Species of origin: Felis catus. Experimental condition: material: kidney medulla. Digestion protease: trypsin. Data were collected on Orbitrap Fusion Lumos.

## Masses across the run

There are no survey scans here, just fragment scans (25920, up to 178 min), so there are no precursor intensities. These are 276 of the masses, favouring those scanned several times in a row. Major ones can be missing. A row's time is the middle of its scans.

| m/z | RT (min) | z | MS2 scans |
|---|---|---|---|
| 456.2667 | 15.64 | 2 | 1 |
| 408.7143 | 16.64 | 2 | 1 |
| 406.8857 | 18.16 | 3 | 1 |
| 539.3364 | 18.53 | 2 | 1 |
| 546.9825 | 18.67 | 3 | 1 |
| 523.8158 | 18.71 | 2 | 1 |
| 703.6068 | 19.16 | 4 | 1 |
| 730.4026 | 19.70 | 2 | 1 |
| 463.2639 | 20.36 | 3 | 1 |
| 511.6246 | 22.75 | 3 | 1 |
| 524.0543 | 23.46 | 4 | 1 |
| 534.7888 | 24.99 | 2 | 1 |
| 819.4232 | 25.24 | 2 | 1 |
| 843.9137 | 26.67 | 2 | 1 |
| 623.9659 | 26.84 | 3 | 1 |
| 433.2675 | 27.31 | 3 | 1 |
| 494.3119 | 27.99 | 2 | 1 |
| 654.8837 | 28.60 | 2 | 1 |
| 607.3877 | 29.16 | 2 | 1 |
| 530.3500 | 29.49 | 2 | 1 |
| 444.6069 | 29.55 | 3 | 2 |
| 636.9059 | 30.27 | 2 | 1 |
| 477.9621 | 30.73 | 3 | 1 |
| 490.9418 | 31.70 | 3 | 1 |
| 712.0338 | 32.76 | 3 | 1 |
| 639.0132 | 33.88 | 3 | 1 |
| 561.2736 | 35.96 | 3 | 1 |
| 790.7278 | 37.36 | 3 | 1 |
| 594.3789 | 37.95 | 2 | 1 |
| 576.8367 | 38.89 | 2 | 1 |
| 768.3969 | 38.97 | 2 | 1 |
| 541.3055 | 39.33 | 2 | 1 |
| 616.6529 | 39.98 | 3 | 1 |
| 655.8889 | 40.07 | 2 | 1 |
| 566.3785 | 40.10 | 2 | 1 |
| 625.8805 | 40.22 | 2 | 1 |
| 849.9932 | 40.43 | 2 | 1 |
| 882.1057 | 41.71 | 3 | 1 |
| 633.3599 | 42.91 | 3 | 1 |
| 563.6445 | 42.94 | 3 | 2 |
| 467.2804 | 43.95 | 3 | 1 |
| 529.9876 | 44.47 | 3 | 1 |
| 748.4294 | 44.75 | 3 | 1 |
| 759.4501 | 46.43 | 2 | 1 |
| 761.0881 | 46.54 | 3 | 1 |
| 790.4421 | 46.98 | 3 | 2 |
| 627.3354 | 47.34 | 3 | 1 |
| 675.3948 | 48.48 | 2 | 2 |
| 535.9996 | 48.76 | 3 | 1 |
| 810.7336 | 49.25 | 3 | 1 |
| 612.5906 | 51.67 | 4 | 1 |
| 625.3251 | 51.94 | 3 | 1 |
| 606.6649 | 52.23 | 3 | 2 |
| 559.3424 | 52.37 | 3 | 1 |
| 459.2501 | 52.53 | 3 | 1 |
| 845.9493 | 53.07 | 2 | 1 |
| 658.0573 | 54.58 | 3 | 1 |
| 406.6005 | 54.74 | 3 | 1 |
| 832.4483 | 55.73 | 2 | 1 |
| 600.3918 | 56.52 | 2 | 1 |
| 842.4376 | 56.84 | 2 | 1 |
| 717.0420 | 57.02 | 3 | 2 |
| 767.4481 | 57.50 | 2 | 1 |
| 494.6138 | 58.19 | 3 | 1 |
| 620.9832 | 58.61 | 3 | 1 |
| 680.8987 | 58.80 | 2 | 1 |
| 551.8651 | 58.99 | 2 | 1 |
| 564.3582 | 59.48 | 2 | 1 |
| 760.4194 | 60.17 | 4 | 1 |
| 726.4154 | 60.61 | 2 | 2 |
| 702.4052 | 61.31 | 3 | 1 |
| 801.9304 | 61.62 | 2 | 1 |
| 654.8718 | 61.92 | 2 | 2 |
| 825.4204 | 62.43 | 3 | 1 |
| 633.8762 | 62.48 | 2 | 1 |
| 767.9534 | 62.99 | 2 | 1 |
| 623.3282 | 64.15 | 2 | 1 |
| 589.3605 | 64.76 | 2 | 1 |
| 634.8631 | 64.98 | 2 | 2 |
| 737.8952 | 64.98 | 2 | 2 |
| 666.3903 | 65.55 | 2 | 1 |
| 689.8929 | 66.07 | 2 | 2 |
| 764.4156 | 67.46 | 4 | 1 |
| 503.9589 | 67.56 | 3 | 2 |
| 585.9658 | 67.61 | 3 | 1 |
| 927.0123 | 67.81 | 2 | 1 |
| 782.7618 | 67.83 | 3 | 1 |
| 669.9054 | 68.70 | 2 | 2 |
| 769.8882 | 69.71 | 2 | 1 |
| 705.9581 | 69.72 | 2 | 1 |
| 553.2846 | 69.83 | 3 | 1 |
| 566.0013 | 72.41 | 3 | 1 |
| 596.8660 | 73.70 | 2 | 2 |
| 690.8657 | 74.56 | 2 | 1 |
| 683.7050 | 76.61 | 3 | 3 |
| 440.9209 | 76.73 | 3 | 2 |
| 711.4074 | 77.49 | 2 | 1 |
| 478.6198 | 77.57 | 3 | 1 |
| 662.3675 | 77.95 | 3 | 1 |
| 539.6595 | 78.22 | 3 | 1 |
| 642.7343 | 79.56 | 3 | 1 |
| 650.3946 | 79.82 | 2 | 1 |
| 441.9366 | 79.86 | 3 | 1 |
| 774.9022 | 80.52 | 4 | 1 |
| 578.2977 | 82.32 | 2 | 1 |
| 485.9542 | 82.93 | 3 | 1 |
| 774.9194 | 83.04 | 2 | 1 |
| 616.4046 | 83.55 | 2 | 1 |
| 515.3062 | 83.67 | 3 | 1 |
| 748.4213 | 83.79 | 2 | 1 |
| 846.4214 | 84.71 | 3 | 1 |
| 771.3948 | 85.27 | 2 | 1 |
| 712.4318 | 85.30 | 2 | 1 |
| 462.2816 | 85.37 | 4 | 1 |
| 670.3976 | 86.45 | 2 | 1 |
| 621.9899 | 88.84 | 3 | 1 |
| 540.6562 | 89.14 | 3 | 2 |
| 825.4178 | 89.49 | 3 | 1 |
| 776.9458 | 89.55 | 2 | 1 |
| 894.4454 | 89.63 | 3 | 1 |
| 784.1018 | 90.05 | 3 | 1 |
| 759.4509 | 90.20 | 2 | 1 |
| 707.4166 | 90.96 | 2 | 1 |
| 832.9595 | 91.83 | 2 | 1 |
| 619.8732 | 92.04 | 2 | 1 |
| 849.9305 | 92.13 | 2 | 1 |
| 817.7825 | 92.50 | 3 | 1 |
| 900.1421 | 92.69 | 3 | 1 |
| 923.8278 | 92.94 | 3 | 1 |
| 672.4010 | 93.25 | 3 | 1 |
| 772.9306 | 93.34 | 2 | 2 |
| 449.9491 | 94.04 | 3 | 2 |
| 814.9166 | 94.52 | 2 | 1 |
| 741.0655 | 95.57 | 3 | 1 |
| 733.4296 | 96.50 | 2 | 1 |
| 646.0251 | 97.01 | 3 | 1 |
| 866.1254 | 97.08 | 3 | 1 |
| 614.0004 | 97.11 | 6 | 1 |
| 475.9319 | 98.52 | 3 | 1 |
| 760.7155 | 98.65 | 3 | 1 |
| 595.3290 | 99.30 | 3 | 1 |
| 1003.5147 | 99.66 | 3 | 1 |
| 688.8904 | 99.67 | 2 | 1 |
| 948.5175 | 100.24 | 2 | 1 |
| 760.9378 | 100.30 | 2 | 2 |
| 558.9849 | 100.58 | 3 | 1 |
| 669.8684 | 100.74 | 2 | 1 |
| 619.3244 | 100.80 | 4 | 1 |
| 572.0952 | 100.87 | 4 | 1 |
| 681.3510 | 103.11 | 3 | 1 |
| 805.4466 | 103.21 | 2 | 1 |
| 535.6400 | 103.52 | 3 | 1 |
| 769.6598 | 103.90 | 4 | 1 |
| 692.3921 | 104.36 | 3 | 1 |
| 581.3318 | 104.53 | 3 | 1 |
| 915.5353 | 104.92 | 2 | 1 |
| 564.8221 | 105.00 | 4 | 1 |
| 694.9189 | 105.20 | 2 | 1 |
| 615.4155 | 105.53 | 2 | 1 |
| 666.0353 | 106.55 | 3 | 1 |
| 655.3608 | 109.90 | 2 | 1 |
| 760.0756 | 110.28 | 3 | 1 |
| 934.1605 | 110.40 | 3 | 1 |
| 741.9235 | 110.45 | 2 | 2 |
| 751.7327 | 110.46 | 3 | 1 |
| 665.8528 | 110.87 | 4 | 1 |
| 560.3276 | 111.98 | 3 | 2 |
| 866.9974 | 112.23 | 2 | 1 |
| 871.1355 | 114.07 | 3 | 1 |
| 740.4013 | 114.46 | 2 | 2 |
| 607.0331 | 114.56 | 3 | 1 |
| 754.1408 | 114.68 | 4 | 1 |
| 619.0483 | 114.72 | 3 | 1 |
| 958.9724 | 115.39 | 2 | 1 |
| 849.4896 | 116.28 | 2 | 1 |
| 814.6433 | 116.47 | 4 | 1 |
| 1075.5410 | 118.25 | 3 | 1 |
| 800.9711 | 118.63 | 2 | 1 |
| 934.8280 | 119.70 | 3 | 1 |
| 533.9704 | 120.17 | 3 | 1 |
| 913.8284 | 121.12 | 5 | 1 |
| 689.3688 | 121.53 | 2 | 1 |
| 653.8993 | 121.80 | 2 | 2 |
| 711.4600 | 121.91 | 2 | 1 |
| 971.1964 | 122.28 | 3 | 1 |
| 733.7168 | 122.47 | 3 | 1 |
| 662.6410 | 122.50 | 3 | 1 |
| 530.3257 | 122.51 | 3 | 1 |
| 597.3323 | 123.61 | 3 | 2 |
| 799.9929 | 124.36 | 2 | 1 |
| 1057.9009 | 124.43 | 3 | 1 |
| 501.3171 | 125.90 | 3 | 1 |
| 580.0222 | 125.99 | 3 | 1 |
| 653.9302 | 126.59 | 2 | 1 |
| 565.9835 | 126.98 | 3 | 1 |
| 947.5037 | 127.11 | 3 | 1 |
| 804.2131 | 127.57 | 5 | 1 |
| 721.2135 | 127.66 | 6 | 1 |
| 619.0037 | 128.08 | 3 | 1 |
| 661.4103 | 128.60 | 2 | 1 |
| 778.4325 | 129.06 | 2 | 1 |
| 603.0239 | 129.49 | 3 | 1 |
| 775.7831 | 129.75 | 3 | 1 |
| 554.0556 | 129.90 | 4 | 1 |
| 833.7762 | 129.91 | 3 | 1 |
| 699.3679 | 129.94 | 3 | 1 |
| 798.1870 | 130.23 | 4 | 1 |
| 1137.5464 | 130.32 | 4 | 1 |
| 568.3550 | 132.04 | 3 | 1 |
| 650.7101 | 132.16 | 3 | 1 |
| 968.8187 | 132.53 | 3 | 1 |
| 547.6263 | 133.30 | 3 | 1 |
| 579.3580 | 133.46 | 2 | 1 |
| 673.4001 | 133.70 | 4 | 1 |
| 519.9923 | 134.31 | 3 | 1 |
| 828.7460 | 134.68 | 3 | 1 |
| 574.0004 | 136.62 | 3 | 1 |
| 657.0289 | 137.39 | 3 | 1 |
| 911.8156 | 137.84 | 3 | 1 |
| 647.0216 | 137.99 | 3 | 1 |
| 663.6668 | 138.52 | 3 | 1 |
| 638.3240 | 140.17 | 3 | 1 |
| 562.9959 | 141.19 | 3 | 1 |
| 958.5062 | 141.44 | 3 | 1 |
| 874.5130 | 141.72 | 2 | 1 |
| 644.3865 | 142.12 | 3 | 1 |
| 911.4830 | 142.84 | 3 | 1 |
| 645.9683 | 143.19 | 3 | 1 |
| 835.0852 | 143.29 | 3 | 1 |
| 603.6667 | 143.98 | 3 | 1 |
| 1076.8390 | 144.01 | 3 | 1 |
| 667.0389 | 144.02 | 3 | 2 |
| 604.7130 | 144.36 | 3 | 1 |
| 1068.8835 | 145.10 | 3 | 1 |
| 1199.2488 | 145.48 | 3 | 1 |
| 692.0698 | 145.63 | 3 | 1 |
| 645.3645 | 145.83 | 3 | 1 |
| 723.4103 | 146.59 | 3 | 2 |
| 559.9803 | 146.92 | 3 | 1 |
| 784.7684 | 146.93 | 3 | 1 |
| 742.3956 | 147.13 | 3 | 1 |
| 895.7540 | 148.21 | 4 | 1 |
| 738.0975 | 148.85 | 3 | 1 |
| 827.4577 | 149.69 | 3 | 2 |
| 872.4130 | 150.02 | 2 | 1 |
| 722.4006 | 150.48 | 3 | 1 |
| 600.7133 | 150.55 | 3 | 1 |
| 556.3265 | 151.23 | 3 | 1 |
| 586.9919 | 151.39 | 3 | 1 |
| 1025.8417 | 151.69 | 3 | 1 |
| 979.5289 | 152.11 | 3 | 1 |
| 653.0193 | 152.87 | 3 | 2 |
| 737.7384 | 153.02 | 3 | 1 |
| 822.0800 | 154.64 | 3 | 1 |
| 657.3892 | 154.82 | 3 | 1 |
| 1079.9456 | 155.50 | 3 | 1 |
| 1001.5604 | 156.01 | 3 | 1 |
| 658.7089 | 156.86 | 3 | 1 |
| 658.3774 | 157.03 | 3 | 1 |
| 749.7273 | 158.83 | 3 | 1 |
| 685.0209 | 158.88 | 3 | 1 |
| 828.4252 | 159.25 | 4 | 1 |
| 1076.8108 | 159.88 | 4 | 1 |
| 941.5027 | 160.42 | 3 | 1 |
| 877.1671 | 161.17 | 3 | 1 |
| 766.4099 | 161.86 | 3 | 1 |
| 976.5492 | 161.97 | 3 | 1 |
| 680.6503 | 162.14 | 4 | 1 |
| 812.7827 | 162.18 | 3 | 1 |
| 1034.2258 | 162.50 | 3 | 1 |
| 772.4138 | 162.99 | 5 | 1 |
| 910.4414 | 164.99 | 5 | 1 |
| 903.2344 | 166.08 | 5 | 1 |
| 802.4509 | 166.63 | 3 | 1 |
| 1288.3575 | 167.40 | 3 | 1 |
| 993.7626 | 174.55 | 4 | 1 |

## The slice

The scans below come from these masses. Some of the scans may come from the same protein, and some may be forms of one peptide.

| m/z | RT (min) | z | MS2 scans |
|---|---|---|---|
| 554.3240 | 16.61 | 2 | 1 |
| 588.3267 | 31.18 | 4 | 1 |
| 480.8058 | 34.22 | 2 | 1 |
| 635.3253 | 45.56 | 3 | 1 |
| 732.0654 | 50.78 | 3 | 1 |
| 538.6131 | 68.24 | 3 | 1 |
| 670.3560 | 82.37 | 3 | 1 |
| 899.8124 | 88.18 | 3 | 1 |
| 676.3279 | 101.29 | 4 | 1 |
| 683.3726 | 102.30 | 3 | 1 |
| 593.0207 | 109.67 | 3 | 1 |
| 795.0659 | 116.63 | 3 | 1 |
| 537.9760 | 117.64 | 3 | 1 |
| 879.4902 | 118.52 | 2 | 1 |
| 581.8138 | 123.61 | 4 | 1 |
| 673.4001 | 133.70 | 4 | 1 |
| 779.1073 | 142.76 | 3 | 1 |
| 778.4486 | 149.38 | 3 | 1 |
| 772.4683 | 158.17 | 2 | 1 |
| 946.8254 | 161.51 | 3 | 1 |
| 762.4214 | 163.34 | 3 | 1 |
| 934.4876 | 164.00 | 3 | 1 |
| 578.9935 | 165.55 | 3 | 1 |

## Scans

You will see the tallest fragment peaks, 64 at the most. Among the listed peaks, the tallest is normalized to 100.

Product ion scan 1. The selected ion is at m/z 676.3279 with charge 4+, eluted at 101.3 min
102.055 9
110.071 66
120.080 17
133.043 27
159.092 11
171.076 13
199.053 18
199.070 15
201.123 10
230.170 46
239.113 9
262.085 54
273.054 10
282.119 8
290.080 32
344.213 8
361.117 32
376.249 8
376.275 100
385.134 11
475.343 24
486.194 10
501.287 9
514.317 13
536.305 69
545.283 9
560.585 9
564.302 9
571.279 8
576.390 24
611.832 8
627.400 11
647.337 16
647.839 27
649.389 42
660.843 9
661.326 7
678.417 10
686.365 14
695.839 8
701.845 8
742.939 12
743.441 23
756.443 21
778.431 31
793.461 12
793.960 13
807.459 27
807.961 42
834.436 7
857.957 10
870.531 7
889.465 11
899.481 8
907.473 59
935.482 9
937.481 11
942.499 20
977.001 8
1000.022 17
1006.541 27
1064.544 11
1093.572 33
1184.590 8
Ranked matches:
1. C(cam)EAFGWHTVIVDGHSVEELC(cam)K(tmt) [0.99]
Fragment assignments: imm(E) = 102.06 | imm(H) = 110.07 | imm(F) = 120.08 | a1 = 133.04 | imm(W) = 159.09 | internal TV = 201.12 | tag ion = 230.17 | internal HT = 239.11 | a2 = 262.09 | internal GHS = 282.12 | b2 = 290.08 | b3 = 361.12 | y1 = 376.28 | b8-H2O++ = 486.19 | y2 = 536.31 | y3 = 649.39 | y10++ = 701.85 | y4 = 778.43 | y5-H2O = 889.47 | y5 = 907.47 | y6 = 1006.54 | y7 = 1093.57

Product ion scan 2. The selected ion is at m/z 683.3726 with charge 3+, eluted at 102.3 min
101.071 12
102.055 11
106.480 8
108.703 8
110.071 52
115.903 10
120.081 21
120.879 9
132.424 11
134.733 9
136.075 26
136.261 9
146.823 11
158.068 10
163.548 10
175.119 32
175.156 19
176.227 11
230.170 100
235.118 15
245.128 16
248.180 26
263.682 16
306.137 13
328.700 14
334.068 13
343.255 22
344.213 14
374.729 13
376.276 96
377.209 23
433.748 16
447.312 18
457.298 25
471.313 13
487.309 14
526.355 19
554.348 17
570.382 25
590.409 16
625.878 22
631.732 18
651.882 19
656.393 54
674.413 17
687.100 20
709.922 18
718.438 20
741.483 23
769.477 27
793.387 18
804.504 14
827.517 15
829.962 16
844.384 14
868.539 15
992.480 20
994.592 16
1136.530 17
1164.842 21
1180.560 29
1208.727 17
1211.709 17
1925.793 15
Ranked matches:
1. (tmt)-LQQGIVTSTTQQMIDR [0.85]
2. something unlisted [0.15]
Fragment assignments: imm(Q) = 101.07 | y1 = 175.12 | tag ion = 230.17 | b1 = 343.26 | b2 = 471.31 | b4 = 656.39 | a5 = 741.48 | b5 = 769.48 | b6 = 868.54 | y8 = 992.48 | y10 = 1180.56

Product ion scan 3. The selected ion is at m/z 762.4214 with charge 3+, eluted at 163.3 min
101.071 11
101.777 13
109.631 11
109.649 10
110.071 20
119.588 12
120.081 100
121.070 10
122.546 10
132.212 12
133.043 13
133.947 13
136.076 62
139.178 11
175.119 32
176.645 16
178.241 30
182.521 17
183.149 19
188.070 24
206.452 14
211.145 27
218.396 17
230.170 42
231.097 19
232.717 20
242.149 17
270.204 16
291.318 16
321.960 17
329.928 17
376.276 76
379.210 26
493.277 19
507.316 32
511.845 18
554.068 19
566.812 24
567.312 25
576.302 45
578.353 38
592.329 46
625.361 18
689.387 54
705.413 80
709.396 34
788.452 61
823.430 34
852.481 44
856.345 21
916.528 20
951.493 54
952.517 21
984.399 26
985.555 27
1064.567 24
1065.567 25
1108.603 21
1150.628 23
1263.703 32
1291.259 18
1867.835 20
Ranked matches:
1. (tmt)-TFNLFQQLIQSSFVVER [0.99]
Fragment assignments: imm(Q) = 101.07 | imm(F) = 120.08 | y1 = 175.12 | tag ion = 230.17 | b3 = 592.33 | b4 = 705.41 | y7 = 823.43 | b5 = 852.48 | y8 = 951.49 | y9 = 1064.57 | y9 isotope = 1065.57 | b7 = 1108.60

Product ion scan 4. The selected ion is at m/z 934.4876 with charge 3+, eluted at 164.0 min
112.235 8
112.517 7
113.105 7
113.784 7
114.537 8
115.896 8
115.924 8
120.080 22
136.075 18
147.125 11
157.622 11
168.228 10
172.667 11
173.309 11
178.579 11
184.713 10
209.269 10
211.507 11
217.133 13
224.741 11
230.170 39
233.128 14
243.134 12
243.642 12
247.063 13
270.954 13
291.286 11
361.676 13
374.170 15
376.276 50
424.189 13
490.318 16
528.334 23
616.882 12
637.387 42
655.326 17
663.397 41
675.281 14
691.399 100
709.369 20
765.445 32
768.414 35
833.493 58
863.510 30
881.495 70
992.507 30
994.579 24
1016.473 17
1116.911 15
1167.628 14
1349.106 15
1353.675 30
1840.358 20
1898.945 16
Ranked matches:
1. (tmt)-YDFLIIEDDPYYFLQFNK(tmt) [0.99]
Fragment assignments: imm(F) = 120.08 | imm(Y) = 136.08 | tag ion = 230.17 | y1 = 376.28 | internal PYY = 424.19 | y2 = 490.32 | y3 = 637.39 | b3 = 655.33 | y4 = 765.45 | b4 = 768.41 | b5 = 881.50 | b6 = 994.58 | b9 = 1353.68

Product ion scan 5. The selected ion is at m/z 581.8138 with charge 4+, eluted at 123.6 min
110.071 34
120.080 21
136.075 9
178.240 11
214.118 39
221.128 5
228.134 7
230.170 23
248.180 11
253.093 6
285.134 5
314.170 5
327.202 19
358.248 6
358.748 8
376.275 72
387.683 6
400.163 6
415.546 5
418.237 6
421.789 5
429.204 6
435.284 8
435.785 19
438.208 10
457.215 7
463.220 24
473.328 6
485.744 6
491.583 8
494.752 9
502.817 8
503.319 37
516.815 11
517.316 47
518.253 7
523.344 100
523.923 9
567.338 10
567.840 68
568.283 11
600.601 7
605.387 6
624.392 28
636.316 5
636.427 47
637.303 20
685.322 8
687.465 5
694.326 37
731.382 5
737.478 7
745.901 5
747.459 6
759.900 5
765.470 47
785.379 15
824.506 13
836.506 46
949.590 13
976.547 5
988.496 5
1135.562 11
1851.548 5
Ranked matches:
1. (tmt)-YEDHTIFHDISLTFK(tmt) [0.99]
Fragment assignments: imm(H) = 110.07 | imm(F) = 120.08 | imm(Y) = 136.08 | tag ion = 230.17 | internal DH = 253.09 | internal FH = 285.13 | y1 = 376.28 | b4++ = 387.68 | internal FHD = 400.16 | b5-H2O++ = 429.20 | b5++ = 438.21 | b9+++ = 463.22 | b6-H2O++ = 485.74 | b6++ = 494.75 | y2 = 523.34 | b7++ = 568.28 | y3 = 624.39 | b3 = 637.30 | b9-H2O++ = 685.32 | b9++ = 694.33 | y4 = 737.48 | b11-H2O++ = 785.38 | y5 = 824.51 | b6 = 988.50 | b7 = 1135.56

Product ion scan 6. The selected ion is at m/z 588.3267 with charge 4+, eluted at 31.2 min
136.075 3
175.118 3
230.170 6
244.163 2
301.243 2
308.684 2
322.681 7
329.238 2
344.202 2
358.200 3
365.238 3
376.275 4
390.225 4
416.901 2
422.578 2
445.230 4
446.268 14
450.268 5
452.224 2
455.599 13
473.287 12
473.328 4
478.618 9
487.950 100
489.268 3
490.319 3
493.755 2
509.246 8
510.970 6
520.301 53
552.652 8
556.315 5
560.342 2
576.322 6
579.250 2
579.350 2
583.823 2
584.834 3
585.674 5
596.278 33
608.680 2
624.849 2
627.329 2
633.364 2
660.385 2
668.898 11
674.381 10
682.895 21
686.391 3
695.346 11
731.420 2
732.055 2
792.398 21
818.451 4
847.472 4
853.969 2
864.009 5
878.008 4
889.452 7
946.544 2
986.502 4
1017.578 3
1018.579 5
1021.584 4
Ranked matches:
1. (tmt)-REEAPSLRPVPPPVSGGGYR [0.99]
Fragment assignments: imm(Y) = 136.08 | y1 = 175.12 | tag ion = 230.17 | b3++ = 322.68 | b4++ = 358.20 | b8+++ = 390.23 | b9+++ = 422.58 | y9++ = 445.23 | y4 = 452.22 | b10+++ = 455.60 | b11+++ = 487.95 | y10++ = 493.76 | y5 = 509.25 | b12+++ = 520.30 | b13+++ = 552.65 | b8-NH3++ = 576.32 | y6-NH3 = 579.25 | precursor-H2O++++ = 583.82 | b8++ = 584.83 | b14+++ = 585.67 | y6 = 596.28 | b9-NH3++ = 624.85 | b3-NH3 = 627.33 | b9++ = 633.36 | b10-NH3++ = 674.38 | b10++ = 682.90 | y7 = 695.35 | b11++ = 731.42 | y8 = 792.40 | y16++ = 818.45 | y17++ = 853.97 | b14++ = 878.01 | y9 = 889.45 | y10 = 986.50

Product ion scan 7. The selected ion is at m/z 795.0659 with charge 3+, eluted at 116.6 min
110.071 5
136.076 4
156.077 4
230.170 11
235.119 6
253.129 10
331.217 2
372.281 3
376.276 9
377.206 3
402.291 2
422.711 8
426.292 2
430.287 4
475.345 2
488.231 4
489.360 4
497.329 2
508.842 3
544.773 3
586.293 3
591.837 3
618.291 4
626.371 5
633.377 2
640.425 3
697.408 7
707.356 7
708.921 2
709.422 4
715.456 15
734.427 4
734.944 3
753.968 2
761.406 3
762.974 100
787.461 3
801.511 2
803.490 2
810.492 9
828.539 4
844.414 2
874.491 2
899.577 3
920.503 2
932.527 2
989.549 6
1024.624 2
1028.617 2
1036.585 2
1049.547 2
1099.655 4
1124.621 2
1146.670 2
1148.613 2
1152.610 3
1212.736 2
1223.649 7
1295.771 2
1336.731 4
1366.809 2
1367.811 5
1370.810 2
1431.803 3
Ranked matches:
1. (tmt)-NFTDHMLM(ox)VEWTEQK(tmt) [0.98]
Fragment assignments: imm(H) = 110.07 | tag ion = 230.17 | y1 = 376.28 | b5++ = 422.71 | b6++ = 488.23 | b7++ = 544.77 | b8++ = 618.29 | y3 = 633.38 | b4 = 707.36 | y4 = 734.43 | b5 = 844.41 | y5 = 920.50 | y6 = 1049.55 | y7 = 1148.61

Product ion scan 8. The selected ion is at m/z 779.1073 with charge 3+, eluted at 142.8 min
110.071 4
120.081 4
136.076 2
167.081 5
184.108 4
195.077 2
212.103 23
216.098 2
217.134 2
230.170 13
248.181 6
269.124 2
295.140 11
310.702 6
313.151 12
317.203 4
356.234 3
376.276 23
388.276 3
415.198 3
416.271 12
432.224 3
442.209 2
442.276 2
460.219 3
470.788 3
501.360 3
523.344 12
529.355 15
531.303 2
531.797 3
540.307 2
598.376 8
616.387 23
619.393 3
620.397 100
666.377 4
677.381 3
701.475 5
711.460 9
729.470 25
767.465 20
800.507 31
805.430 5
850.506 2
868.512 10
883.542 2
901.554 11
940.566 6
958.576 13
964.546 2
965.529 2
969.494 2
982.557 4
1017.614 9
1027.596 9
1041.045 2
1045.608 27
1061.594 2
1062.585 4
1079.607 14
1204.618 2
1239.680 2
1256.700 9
Ranked matches:
1. (tmt)-SVISLATGSPNPNTFPFK(tmt) [0.99]
Fragment assignments: imm(F) = 120.08 | internal PN-CO = 184.11 | internal PN = 212.10 | internal NT = 216.10 | tag ion = 230.17 | internal PNT-H2O = 295.14 | y3++ = 310.70 | internal PNT = 313.15 | b1 = 317.20 | y1 = 376.28 | a2 = 388.28 | b2 = 416.27 | internal PNTF = 460.22 | a3 = 501.36 | y2 = 523.34 | b3 = 529.36 | y7-H2O++ = 531.30 | y7-NH3++ = 531.80 | y7++ = 540.31 | b4-H2O = 598.38 | b4 = 616.39 | y3 = 620.40 | a5 = 701.48 | b5-H2O = 711.46 | b5 = 729.47 | y4 = 767.47 | b6 = 800.51 | y5-H2O = 850.51 | y5 = 868.51 | b7-H2O = 883.54 | b7 = 901.55 | b8-H2O = 940.57 | b8 = 958.58 | y6-H2O = 964.55 | y6-NH3 = 965.53 | y6 = 982.56 | a9 = 1017.61 | b9-H2O = 1027.60 | b9 = 1045.61 | y7-H2O = 1061.59 | y7-NH3 = 1062.59 | y7 = 1079.61 | b11-NH3 = 1239.68 | b11 = 1256.70

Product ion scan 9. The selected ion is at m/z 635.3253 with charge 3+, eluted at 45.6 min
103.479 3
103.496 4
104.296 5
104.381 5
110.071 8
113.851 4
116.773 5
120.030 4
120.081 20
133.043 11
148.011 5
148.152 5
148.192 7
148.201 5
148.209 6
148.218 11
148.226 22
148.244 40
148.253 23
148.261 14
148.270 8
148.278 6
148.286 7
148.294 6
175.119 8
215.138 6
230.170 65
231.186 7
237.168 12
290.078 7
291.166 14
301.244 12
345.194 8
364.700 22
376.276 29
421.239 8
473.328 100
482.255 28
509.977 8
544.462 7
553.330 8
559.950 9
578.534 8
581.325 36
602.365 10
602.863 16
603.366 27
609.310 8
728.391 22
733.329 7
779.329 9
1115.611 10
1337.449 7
Ranked matches:
1. (tmt)-DHVFLC(cam)EGEDPK(tmt) [0.99]
Fragment assignments: imm(H) = 110.07 | imm(F) = 120.08 | imm(C(cam)) = 133.04 | tag ion = 230.17 | y2++ = 237.17 | internal C(cam)E = 290.08 | b3++ = 291.17 | b1 = 345.19 | b4++ = 364.70 | y1 = 376.28 | b5++ = 421.24 | y2 = 473.33 | b2 = 482.26 | a3 = 553.33 | b3 = 581.33 | b4 = 728.39

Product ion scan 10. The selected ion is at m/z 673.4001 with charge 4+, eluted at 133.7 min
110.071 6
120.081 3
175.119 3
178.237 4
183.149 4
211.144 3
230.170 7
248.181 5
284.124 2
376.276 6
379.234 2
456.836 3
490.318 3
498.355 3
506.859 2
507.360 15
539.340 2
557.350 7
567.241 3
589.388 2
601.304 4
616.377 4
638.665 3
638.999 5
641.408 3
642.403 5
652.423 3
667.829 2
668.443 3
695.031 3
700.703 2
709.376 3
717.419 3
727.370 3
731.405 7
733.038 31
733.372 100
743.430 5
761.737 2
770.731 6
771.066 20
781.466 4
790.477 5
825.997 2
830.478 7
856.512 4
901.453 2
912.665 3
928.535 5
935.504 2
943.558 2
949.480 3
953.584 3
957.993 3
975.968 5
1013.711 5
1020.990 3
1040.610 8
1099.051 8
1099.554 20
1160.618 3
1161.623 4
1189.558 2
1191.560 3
Ranked matches:
1. (tmt)-K(tmt)ILVTPPQEDAPLVDITNIR [0.99]
Fragment assignments: y1 = 175.12 | internal PL-CO = 183.15 | internal PL = 211.14 | tag ion = 230.17 | internal DAP = 284.12 | b4++ = 456.84 | b5-H2O++ = 498.36 | b5++ = 507.36 | internal PPQED = 567.24 | y5 = 616.38 | b8++ = 668.44 | y6 = 731.41 | b10-H2O++ = 781.47 | b10++ = 790.48 | b11++ = 826.00 | y7 = 830.48 | b4 = 912.67 | y8 = 943.56 | b5 = 1013.71 | y9 = 1040.61
Further peaks fit a co-eluting peptide: (tmt)-IVDWLPQNDLLAHPR/3 at m/z 672.71, with b3 = 557.35 | b4 = 743.43 | b5 = 856.51 | y8 = 935.50 | y10 = 1160.62

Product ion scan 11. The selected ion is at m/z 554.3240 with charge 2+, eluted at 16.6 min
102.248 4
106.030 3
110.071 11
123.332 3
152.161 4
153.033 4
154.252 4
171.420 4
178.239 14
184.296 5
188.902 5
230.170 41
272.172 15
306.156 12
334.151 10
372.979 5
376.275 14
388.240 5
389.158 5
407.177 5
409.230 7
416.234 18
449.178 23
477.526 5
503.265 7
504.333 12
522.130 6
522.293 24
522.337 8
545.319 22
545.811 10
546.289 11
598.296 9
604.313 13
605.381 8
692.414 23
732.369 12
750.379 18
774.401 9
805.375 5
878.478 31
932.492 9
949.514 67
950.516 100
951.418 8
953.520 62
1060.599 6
Ranked matches:
1. (tmt)-ADSTGAK(tmt) [0.90]
Fragment assignments: tag ion = 230.17 | y1 = 376.28 | a2 = 388.24 | b2 = 416.23 | b3 = 503.27 | y3 = 504.33 | precursor-H2O++ = 545.32 | precursor-NH3++ = 545.81 | b4 = 604.31 | y4 = 605.38 | y5 = 692.41 | b6 = 732.37

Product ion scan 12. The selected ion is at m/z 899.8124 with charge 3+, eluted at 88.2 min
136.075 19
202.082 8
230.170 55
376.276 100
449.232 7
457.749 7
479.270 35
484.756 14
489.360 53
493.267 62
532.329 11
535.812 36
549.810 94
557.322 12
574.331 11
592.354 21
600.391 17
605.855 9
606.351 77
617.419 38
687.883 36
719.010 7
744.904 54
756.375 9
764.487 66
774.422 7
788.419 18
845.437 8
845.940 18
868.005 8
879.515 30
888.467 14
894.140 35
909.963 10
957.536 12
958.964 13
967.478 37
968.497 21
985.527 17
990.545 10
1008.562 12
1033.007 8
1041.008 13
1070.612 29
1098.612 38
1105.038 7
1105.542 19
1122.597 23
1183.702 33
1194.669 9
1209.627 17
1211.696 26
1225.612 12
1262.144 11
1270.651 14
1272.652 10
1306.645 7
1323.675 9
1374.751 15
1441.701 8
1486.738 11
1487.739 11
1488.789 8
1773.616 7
Ranked matches:
1. (tmt)-TSRPENAIIYNSNEDFQIK(tmt) [0.99]
Fragment assignments: imm(Y) = 136.08 | internal NS = 202.08 | tag ion = 230.17 | y1 = 376.28 | b6-NH3++ = 449.23 | b6++ = 457.75 | b7-NH3++ = 484.76 | y2 = 489.36 | b7++ = 493.27 | b8++ = 549.81 | b3-NH3 = 557.32 | y3-NH3 = 600.39 | b9++ = 606.35 | y3 = 617.42 | b10++ = 687.88 | b11++ = 744.90 | y4 = 764.49 | b12++ = 788.42 | b13++ = 845.44 | y5 = 879.52 | precursor-NH3+++ = 894.14 | b14++ = 909.96 | a7 = 957.54 | b15-NH3++ = 958.96 | b15++ = 967.48 | b7-NH3 = 968.50 | b7 = 985.53 | y6-H2O = 990.55 | y6 = 1008.56 | b16++ = 1041.01 | a8 = 1070.61 | b8 = 1098.61 | b17++ = 1105.04 | y7 = 1122.60 | a9 = 1183.70 | b9-NH3 = 1194.67 | y8 = 1209.63 | b9 = 1211.70 | y9-NH3 = 1306.65 | y9 = 1323.68 | b10 = 1374.75 | y10 = 1486.74 | y10 isotope = 1487.74 | b11 = 1488.79

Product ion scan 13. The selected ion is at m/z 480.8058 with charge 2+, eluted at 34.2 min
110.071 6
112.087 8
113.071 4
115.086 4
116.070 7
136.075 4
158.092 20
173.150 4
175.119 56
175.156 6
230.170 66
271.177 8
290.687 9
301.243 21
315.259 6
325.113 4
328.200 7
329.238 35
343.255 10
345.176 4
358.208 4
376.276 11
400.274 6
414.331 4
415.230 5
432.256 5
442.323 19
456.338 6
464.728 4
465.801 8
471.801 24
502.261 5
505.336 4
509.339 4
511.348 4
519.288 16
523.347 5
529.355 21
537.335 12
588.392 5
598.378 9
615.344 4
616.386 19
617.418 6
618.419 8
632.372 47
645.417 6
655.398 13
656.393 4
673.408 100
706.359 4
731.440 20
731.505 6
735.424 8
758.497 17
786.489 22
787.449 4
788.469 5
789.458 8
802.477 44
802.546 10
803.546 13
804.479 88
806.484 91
Ranked matches:
1. (tmt)-VLSSGLR [0.98]
Fragment assignments: imm(R-NH3) = 112.09 | y1-NH3 = 158.09 | y1 = 175.12 | tag ion = 230.17 | y2-NH3 = 271.18 | a1 = 301.24 | y3-NH3 = 328.20 | b1 = 329.24 | internal LSSG = 345.18 | a2 = 414.33 | y4-NH3 = 415.23 | y4 = 432.26 | b2 = 442.32 | precursor-H2O++ = 471.80 | y5-NH3 = 502.26 | b3-H2O = 511.35 | y5 = 519.29 | b3 = 529.36 | a4 = 588.39 | b4-H2O = 598.38 | y6-NH3 = 615.34 | b4 = 616.39 | y6 = 632.37 | a5 = 645.42 | b5-H2O = 655.40 | b5 = 673.41 | a6 = 758.50 | b6 = 786.49

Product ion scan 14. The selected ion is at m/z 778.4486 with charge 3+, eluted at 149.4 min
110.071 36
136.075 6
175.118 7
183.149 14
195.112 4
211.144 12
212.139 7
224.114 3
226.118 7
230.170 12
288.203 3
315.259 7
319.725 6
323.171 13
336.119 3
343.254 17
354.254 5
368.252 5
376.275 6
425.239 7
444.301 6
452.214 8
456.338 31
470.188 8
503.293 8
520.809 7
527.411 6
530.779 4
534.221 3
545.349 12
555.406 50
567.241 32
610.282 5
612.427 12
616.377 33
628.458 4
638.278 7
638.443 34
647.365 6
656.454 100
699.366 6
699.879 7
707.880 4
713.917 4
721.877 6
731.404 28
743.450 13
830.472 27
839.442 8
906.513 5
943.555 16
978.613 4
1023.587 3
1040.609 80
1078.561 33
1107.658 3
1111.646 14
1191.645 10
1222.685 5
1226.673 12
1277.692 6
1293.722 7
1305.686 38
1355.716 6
Relative to scan 10, this peptide measures about 357.25 Da lighter. Recurring here: that scan's y1, y5, y6, y7, y8 and y9. Moved by the same mass: that scan's b4 to 555.41 (b3 here), b5 to 656.45 (b4 here).
Ranked matches:
1. (tmt)-ILVTPPQEDAPLVDITNIR [0.99]
Fragment assignments: y1 = 175.12 | internal PL-CO = 183.15 | internal PP = 195.11 | internal PL = 211.14 | internal PQ = 226.12 | tag ion = 230.17 | y2 = 288.20 | a1 = 315.26 | internal PPQ = 323.17 | b1 = 343.25 | internal PLVD = 425.24 | internal PPQE = 452.21 | b2 = 456.34 | internal PQED = 470.19 | y4 = 503.29 | y9++ = 520.81 | a3 = 527.41 | b3 = 555.41 | internal PPQED = 567.24 | y5 = 616.38 | a4 = 628.46 | internal PPQEDA = 638.28 | b4-H2O = 638.44 | b4 = 656.45 | y6 = 731.40 | y7 = 830.47 | y15++ = 839.44 | y8 = 943.56 | b7 = 978.61 | y9-NH3 = 1023.59 | y9 = 1040.61 | b8 = 1107.66 | y10 = 1111.65 | b9 = 1222.69 | y11 = 1226.67 | b10 = 1293.72 | y12 = 1355.72

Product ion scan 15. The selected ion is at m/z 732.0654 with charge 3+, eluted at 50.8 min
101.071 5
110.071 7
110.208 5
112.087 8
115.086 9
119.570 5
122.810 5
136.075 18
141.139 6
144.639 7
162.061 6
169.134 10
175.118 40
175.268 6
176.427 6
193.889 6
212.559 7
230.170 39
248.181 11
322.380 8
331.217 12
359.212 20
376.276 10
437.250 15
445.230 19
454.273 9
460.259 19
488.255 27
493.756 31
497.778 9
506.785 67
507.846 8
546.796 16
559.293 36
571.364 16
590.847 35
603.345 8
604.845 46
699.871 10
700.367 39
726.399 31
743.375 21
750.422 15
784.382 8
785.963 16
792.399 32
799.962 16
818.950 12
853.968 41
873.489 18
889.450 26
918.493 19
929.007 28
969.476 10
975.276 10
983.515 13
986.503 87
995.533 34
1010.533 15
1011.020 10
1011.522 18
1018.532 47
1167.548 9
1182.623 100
Relative to scan 6, the neutral mass is about 156.10 Da lighter. Recurring here: that scan's y1, y8, y9, y9++, y10, y10++ and y17++. Shifted by that mass, divided by the ion's charge: scan 6's b8++ to 506.79 (b7++ here), b10++ to 604.85 (b9++ here), b14++ to 799.96 (b13++ here).
Ranked matches:
1. (tmt)-EEAPSLRPVPPPVSGGGYR [0.99]
Fragment assignments: imm(R-NH3) = 112.09 | imm(Y) = 136.08 | y1 = 175.12 | tag ion = 230.17 | a1 = 331.22 | b1 = 359.21 | y9++ = 445.23 | internal PSLR = 454.27 | a2 = 460.26 | b2 = 488.26 | y10++ = 493.76 | b7-H2O++ = 497.78 | b7++ = 506.79 | b8-NH3++ = 546.80 | b3 = 559.29 | b9++ = 604.85 | b5 = 743.38 | b12++ = 750.42 | y8 = 792.40 | b13++ = 799.96 | y17++ = 853.97 | y9 = 889.45 | y18++ = 918.49 | b17++ = 929.01 | y10-NH3 = 969.48 | y10 = 986.50 | b7-NH3 = 995.53 | b18++ = 1010.53 | y12 = 1182.62

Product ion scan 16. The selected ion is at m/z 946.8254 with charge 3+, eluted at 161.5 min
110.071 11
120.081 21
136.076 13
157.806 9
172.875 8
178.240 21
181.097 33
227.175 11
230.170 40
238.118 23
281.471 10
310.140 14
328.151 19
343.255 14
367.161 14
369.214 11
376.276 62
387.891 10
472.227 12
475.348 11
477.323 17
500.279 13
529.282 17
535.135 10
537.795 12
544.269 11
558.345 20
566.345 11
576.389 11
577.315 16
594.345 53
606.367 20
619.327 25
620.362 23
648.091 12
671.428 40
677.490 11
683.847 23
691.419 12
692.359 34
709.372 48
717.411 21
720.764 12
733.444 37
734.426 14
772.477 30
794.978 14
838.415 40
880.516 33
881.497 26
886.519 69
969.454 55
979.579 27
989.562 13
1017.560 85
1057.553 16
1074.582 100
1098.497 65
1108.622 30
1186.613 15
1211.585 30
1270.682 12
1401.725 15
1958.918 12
Ranked matches:
1. (tmt)-ISQLTNMGPTELLIEM(ox)EDW(ox)K(tmt) [0.99]
Fragment assignments: tag ion = 230.17 | internal PTE-H2O = 310.14 | internal PTE = 328.15 | b1 = 343.26 | y1 = 376.28 | b3 = 558.35 | b4 = 671.43 | b5 = 772.48 | b6 = 886.52 | y5 = 969.45 | a7 = 989.56 | b7 = 1017.56 | b8-NH3 = 1057.55 | b8 = 1074.58 | y6 = 1098.50 | y7 = 1211.59 | b11 = 1401.73

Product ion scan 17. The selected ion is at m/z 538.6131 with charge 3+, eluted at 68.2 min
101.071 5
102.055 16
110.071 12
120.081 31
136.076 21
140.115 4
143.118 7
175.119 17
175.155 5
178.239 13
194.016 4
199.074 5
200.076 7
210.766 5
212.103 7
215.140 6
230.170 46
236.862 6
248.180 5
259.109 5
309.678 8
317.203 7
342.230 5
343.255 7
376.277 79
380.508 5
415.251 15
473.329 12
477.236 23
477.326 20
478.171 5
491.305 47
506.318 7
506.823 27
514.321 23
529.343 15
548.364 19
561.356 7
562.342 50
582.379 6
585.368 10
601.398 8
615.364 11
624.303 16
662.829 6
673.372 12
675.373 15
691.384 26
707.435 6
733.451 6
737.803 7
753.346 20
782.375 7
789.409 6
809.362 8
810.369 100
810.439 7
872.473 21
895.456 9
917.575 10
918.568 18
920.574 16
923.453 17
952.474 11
Ranked matches:
1. (tmt)-SC(cam)FEGLEADK(tmt) [0.99]
Fragment assignments: imm(E) = 102.06 | imm(F) = 120.08 | tag ion = 230.17 | b1 = 317.20 | y1 = 376.28 | b2 = 477.24 | y2 = 491.31 | y3 = 562.34 | b3 = 624.30 | y4-H2O = 673.37 | y4 = 691.38 | b4 = 753.35 | a5 = 782.38 | b5 = 810.37 | a6 = 895.46 | b6 = 923.45

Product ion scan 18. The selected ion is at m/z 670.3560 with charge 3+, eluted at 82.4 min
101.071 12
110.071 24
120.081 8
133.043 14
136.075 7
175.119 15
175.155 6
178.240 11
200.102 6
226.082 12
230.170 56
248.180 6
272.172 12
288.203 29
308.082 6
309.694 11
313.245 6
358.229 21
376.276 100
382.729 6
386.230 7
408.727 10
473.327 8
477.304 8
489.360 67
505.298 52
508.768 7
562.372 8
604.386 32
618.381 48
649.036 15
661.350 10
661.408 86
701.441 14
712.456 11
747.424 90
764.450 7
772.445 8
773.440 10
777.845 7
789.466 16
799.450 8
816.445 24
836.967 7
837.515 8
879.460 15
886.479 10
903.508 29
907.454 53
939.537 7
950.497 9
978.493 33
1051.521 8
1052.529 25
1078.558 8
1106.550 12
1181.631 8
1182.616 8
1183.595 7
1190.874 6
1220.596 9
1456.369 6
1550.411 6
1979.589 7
Ranked matches:
1. (tmt)-QFLEC(cam)AQNQGDLK(tmt) [0.99]
Fragment assignments: imm(Q) = 101.07 | imm(F) = 120.08 | imm(C(cam)) = 133.04 | internal AQ = 200.10 | tag ion = 230.17 | b1 = 358.23 | y1 = 376.28 | y5-H2O++ = 386.23 | a2 = 477.30 | y2 = 489.36 | b2 = 505.30 | y3 = 604.39 | b3 = 618.38 | y4 = 661.41 | b4 = 747.42 | y5-NH3 = 772.45 | y5 = 789.47 | a5 = 879.46 | y6-NH3 = 886.48 | y6 = 903.51 | b5 = 907.45 | a6 = 950.50 | b6 = 978.49 | a7 = 1078.56 | b7 = 1106.55 | b8 = 1220.60

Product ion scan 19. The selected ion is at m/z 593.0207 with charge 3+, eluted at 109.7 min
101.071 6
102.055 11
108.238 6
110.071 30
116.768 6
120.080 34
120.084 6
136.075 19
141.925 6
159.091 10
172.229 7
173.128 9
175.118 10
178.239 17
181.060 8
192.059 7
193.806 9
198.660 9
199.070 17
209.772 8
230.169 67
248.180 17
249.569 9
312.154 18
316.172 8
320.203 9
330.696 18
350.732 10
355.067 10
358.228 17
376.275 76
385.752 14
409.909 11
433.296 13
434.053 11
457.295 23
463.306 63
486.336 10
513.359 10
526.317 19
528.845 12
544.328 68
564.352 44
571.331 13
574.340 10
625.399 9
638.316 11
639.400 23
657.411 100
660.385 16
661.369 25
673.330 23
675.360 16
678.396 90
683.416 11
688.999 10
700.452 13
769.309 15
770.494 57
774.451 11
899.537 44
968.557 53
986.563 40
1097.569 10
Ranked matches:
1. (tmt)-QVSILESINTSK(tmt) [0.99]
Fragment assignments: imm(Q) = 101.07 | imm(E) = 102.06 | tag ion = 230.17 | y4-H2O++ = 330.70 | b1 = 358.23 | y1 = 376.28 | b2 = 457.30 | y2 = 463.31 | b3-H2O = 526.32 | b3 = 544.33 | y3 = 564.35 | b4-H2O = 639.40 | b4 = 657.41 | y4-H2O = 660.39 | y4-NH3 = 661.37 | y4 = 678.40 | b5 = 770.49 | y5-NH3 = 774.45 | b6 = 899.54 | b7-H2O = 968.56 | b7 = 986.56

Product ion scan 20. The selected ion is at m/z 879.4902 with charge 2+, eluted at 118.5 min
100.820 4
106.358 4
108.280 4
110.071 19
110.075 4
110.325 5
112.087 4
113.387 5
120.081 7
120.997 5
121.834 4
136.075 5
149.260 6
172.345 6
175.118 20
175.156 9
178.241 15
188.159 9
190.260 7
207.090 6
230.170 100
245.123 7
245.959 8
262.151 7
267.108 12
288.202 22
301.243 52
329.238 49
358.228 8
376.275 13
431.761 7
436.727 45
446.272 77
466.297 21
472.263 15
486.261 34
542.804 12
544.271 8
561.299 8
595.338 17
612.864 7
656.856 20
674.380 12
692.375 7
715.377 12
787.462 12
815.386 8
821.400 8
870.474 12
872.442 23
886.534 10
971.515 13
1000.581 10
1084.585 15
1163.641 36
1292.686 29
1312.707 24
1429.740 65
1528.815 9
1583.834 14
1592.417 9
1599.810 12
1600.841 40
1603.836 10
Ranked matches:
1. (tmt)-VHEYNVLLDALSR [0.99]
Fragment assignments: imm(H) = 110.07 | imm(R-NH3) = 112.09 | imm(Y) = 136.08 | y1 = 175.12 | tag ion = 230.17 | y2-NH3 = 245.12 | y2 = 262.15 | internal HE = 267.11 | a1 = 301.24 | b1 = 329.24 | y4 = 446.27 | b2 = 466.30 | b6++ = 486.26 | b7++ = 542.80 | y5-NH3 = 544.27 | y5 = 561.30 | b3 = 595.34 | b9++ = 656.86 | y6 = 674.38 | b10++ = 692.38 | y12++ = 715.38 | y7 = 787.46 | precursor-H2O++ = 870.47 | b5 = 872.44 | y8 = 886.53 | b6 = 971.52 | y9 = 1000.58 | b7 = 1084.59 | y10 = 1163.64 | y11 = 1292.69 | b9 = 1312.71 | y12 = 1429.74

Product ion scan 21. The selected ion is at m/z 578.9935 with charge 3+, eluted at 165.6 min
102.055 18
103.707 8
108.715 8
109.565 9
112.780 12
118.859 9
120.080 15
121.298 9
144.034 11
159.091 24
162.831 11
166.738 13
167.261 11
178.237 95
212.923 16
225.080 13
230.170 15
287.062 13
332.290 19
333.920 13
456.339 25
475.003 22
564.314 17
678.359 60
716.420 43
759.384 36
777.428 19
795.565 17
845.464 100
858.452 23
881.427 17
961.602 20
Ranked matches:
1. (tmt)-LLMEELVNFIER [0.99]
Fragment assignments: imm(E) = 102.06 | imm(F) = 120.08 | tag ion = 230.17 | b2 = 456.34 | y4 = 564.31 | y5 = 678.36 | b4 = 716.42 | y6 = 777.43 | b5 = 845.46

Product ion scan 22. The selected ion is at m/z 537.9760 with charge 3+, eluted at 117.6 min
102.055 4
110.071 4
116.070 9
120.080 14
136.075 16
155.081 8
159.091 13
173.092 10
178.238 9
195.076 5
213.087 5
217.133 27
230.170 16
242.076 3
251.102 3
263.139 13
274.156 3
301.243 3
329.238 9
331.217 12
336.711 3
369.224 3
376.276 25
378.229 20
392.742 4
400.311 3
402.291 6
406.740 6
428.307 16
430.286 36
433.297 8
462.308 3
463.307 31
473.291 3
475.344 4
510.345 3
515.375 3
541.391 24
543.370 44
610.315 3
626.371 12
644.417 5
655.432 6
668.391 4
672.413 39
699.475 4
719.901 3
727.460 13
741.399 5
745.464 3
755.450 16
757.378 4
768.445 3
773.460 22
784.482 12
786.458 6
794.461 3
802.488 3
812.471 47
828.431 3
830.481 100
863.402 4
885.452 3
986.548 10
Ranked matches:
1. (tmt)-VVLWGSDYSK(tmt) [0.99]
Fragment assignments: imm(Y) = 136.08 | imm(W) = 159.09 | tag ion = 230.17 | a1 = 301.24 | b1 = 329.24 | y1 = 376.28 | a2 = 400.31 | b2 = 428.31 | y2 = 463.31 | b3 = 541.39 | y3 = 626.37 | y4 = 741.40 | y5 = 828.43 | y6 = 885.45 | b7 = 986.55

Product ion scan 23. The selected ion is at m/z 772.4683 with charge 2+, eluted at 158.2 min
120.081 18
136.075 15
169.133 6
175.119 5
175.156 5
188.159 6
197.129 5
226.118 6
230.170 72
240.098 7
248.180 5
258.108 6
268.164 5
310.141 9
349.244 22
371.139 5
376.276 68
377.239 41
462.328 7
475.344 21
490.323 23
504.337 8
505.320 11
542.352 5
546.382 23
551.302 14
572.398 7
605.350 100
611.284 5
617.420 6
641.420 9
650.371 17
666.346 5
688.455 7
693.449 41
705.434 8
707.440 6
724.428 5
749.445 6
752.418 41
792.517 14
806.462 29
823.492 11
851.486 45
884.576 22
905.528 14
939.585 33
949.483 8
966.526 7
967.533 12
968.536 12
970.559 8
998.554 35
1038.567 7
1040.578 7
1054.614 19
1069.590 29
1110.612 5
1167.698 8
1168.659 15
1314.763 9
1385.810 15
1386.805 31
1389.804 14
Ranked matches:
1. (tmt)-FLDFVFAVK(tmt) [0.99]
Fragment assignments: imm(F) = 120.08 | tag ion = 230.17 | a1 = 349.24 | y1 = 376.28 | b1 = 377.24 | a2 = 462.33 | y2 = 475.34 | b2 = 490.32 | y3 = 546.38 | b3 = 605.35 | y4 = 693.45 | a4 = 724.43 | b4 = 752.42 | y5 = 792.52 | a5 = 823.49 | b5 = 851.49 | y6 = 939.59 | a6 = 970.56 | b6 = 998.55 | y7 = 1054.61 | b7 = 1069.59 | y8 = 1167.70 | b8 = 1168.66

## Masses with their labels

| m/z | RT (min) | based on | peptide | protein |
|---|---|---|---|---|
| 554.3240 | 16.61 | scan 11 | (tmt)-ADSTGAK(tmt) | KIF1B |
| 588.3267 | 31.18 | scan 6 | (tmt)-REEAPSLRPVPPPVSGGGYR | FGB |
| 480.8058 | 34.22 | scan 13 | (tmt)-VLSSGLR | AADAT |
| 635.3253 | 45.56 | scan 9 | (tmt)-DHVFLC(cam)EGEDPK(tmt) | JPT2 |
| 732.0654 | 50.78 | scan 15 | (tmt)-EEAPSLRPVPPPVSGGGYR | FGB |
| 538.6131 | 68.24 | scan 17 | (tmt)-SC(cam)FEGLEADK(tmt) | AFM |
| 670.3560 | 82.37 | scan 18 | (tmt)-QFLEC(cam)AQNQGDLK(tmt) | CHCHD2 |
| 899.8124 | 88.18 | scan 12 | (tmt)-TSRPENAIIYNSNEDFQIK(tmt) | TKT |
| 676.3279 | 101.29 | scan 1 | C(cam)EAFGWHTVIVDGHSVEELC(cam)K(tmt) | TKT |
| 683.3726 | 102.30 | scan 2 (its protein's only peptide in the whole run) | (tmt)-LQQGIVTSTTQQMIDR | CARMIL1 (rests on one peptide) |
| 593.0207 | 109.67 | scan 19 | (tmt)-QVSILESINTSK(tmt) | UFL1 |
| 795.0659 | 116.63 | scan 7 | (tmt)-NFTDHMLM(ox)VEWTEQK(tmt) | BCAT2 |
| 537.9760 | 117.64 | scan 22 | (tmt)-VVLWGSDYSK(tmt) | EML2 |
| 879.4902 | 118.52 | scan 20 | (tmt)-VHEYNVLLDALSR | LRPAP1 |
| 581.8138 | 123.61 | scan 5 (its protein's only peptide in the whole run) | (tmt)-YEDHTIFHDISLTFK(tmt) | Small ribosomal subunit protein uS5m (A0ABI7XX25) (rests on one peptide) |
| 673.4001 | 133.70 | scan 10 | (tmt)-K(tmt)ILVTPPQEDAPLVDITNIR | TKT |
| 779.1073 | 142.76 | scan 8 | (tmt)-SVISLATGSPNPNTFPFK(tmt) | AADAT |
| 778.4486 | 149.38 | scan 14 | (tmt)-ILVTPPQEDAPLVDITNIR | TKT |
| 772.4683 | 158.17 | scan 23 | (tmt)-FLDFVFAVK(tmt) | LAMP2 |
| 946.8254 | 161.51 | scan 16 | (tmt)-ISQLTNMGPTELLIEM(ox)EDW(ox)K(tmt) | FGB |
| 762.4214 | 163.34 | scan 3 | (tmt)-TFNLFQQLIQSSFVVER | STAT1 |
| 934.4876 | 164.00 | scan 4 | (tmt)-YDFLIIEDDPYYFLQFNK(tmt) | AADAT |
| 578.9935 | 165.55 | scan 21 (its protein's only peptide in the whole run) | (tmt)-LLMEELVNFIER | INTS9 (rests on one peptide) |

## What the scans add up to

- Scans 1, 10, 12 and 14: 4 peptides of Transketolase (TKT, A0ABI7YVR3). These scans cover residues 269-289, 346-365 and 535-553 of its 686 residues.
- Scans 4, 8 and 13: 3 peptides of Aminotransferase class I/classII large domain-containing protein (AADAT, A0ABI7WUM6). These scans cover residues 32-49, 223-240 and 264-270 of its 425 residues.
- Scans 6, 15 and 16: 3 peptides of Fibrinogen beta chain (FGB, A0ABI7Z0Z5). These scans cover residues 93-112 and 369-388 of its 531 residues.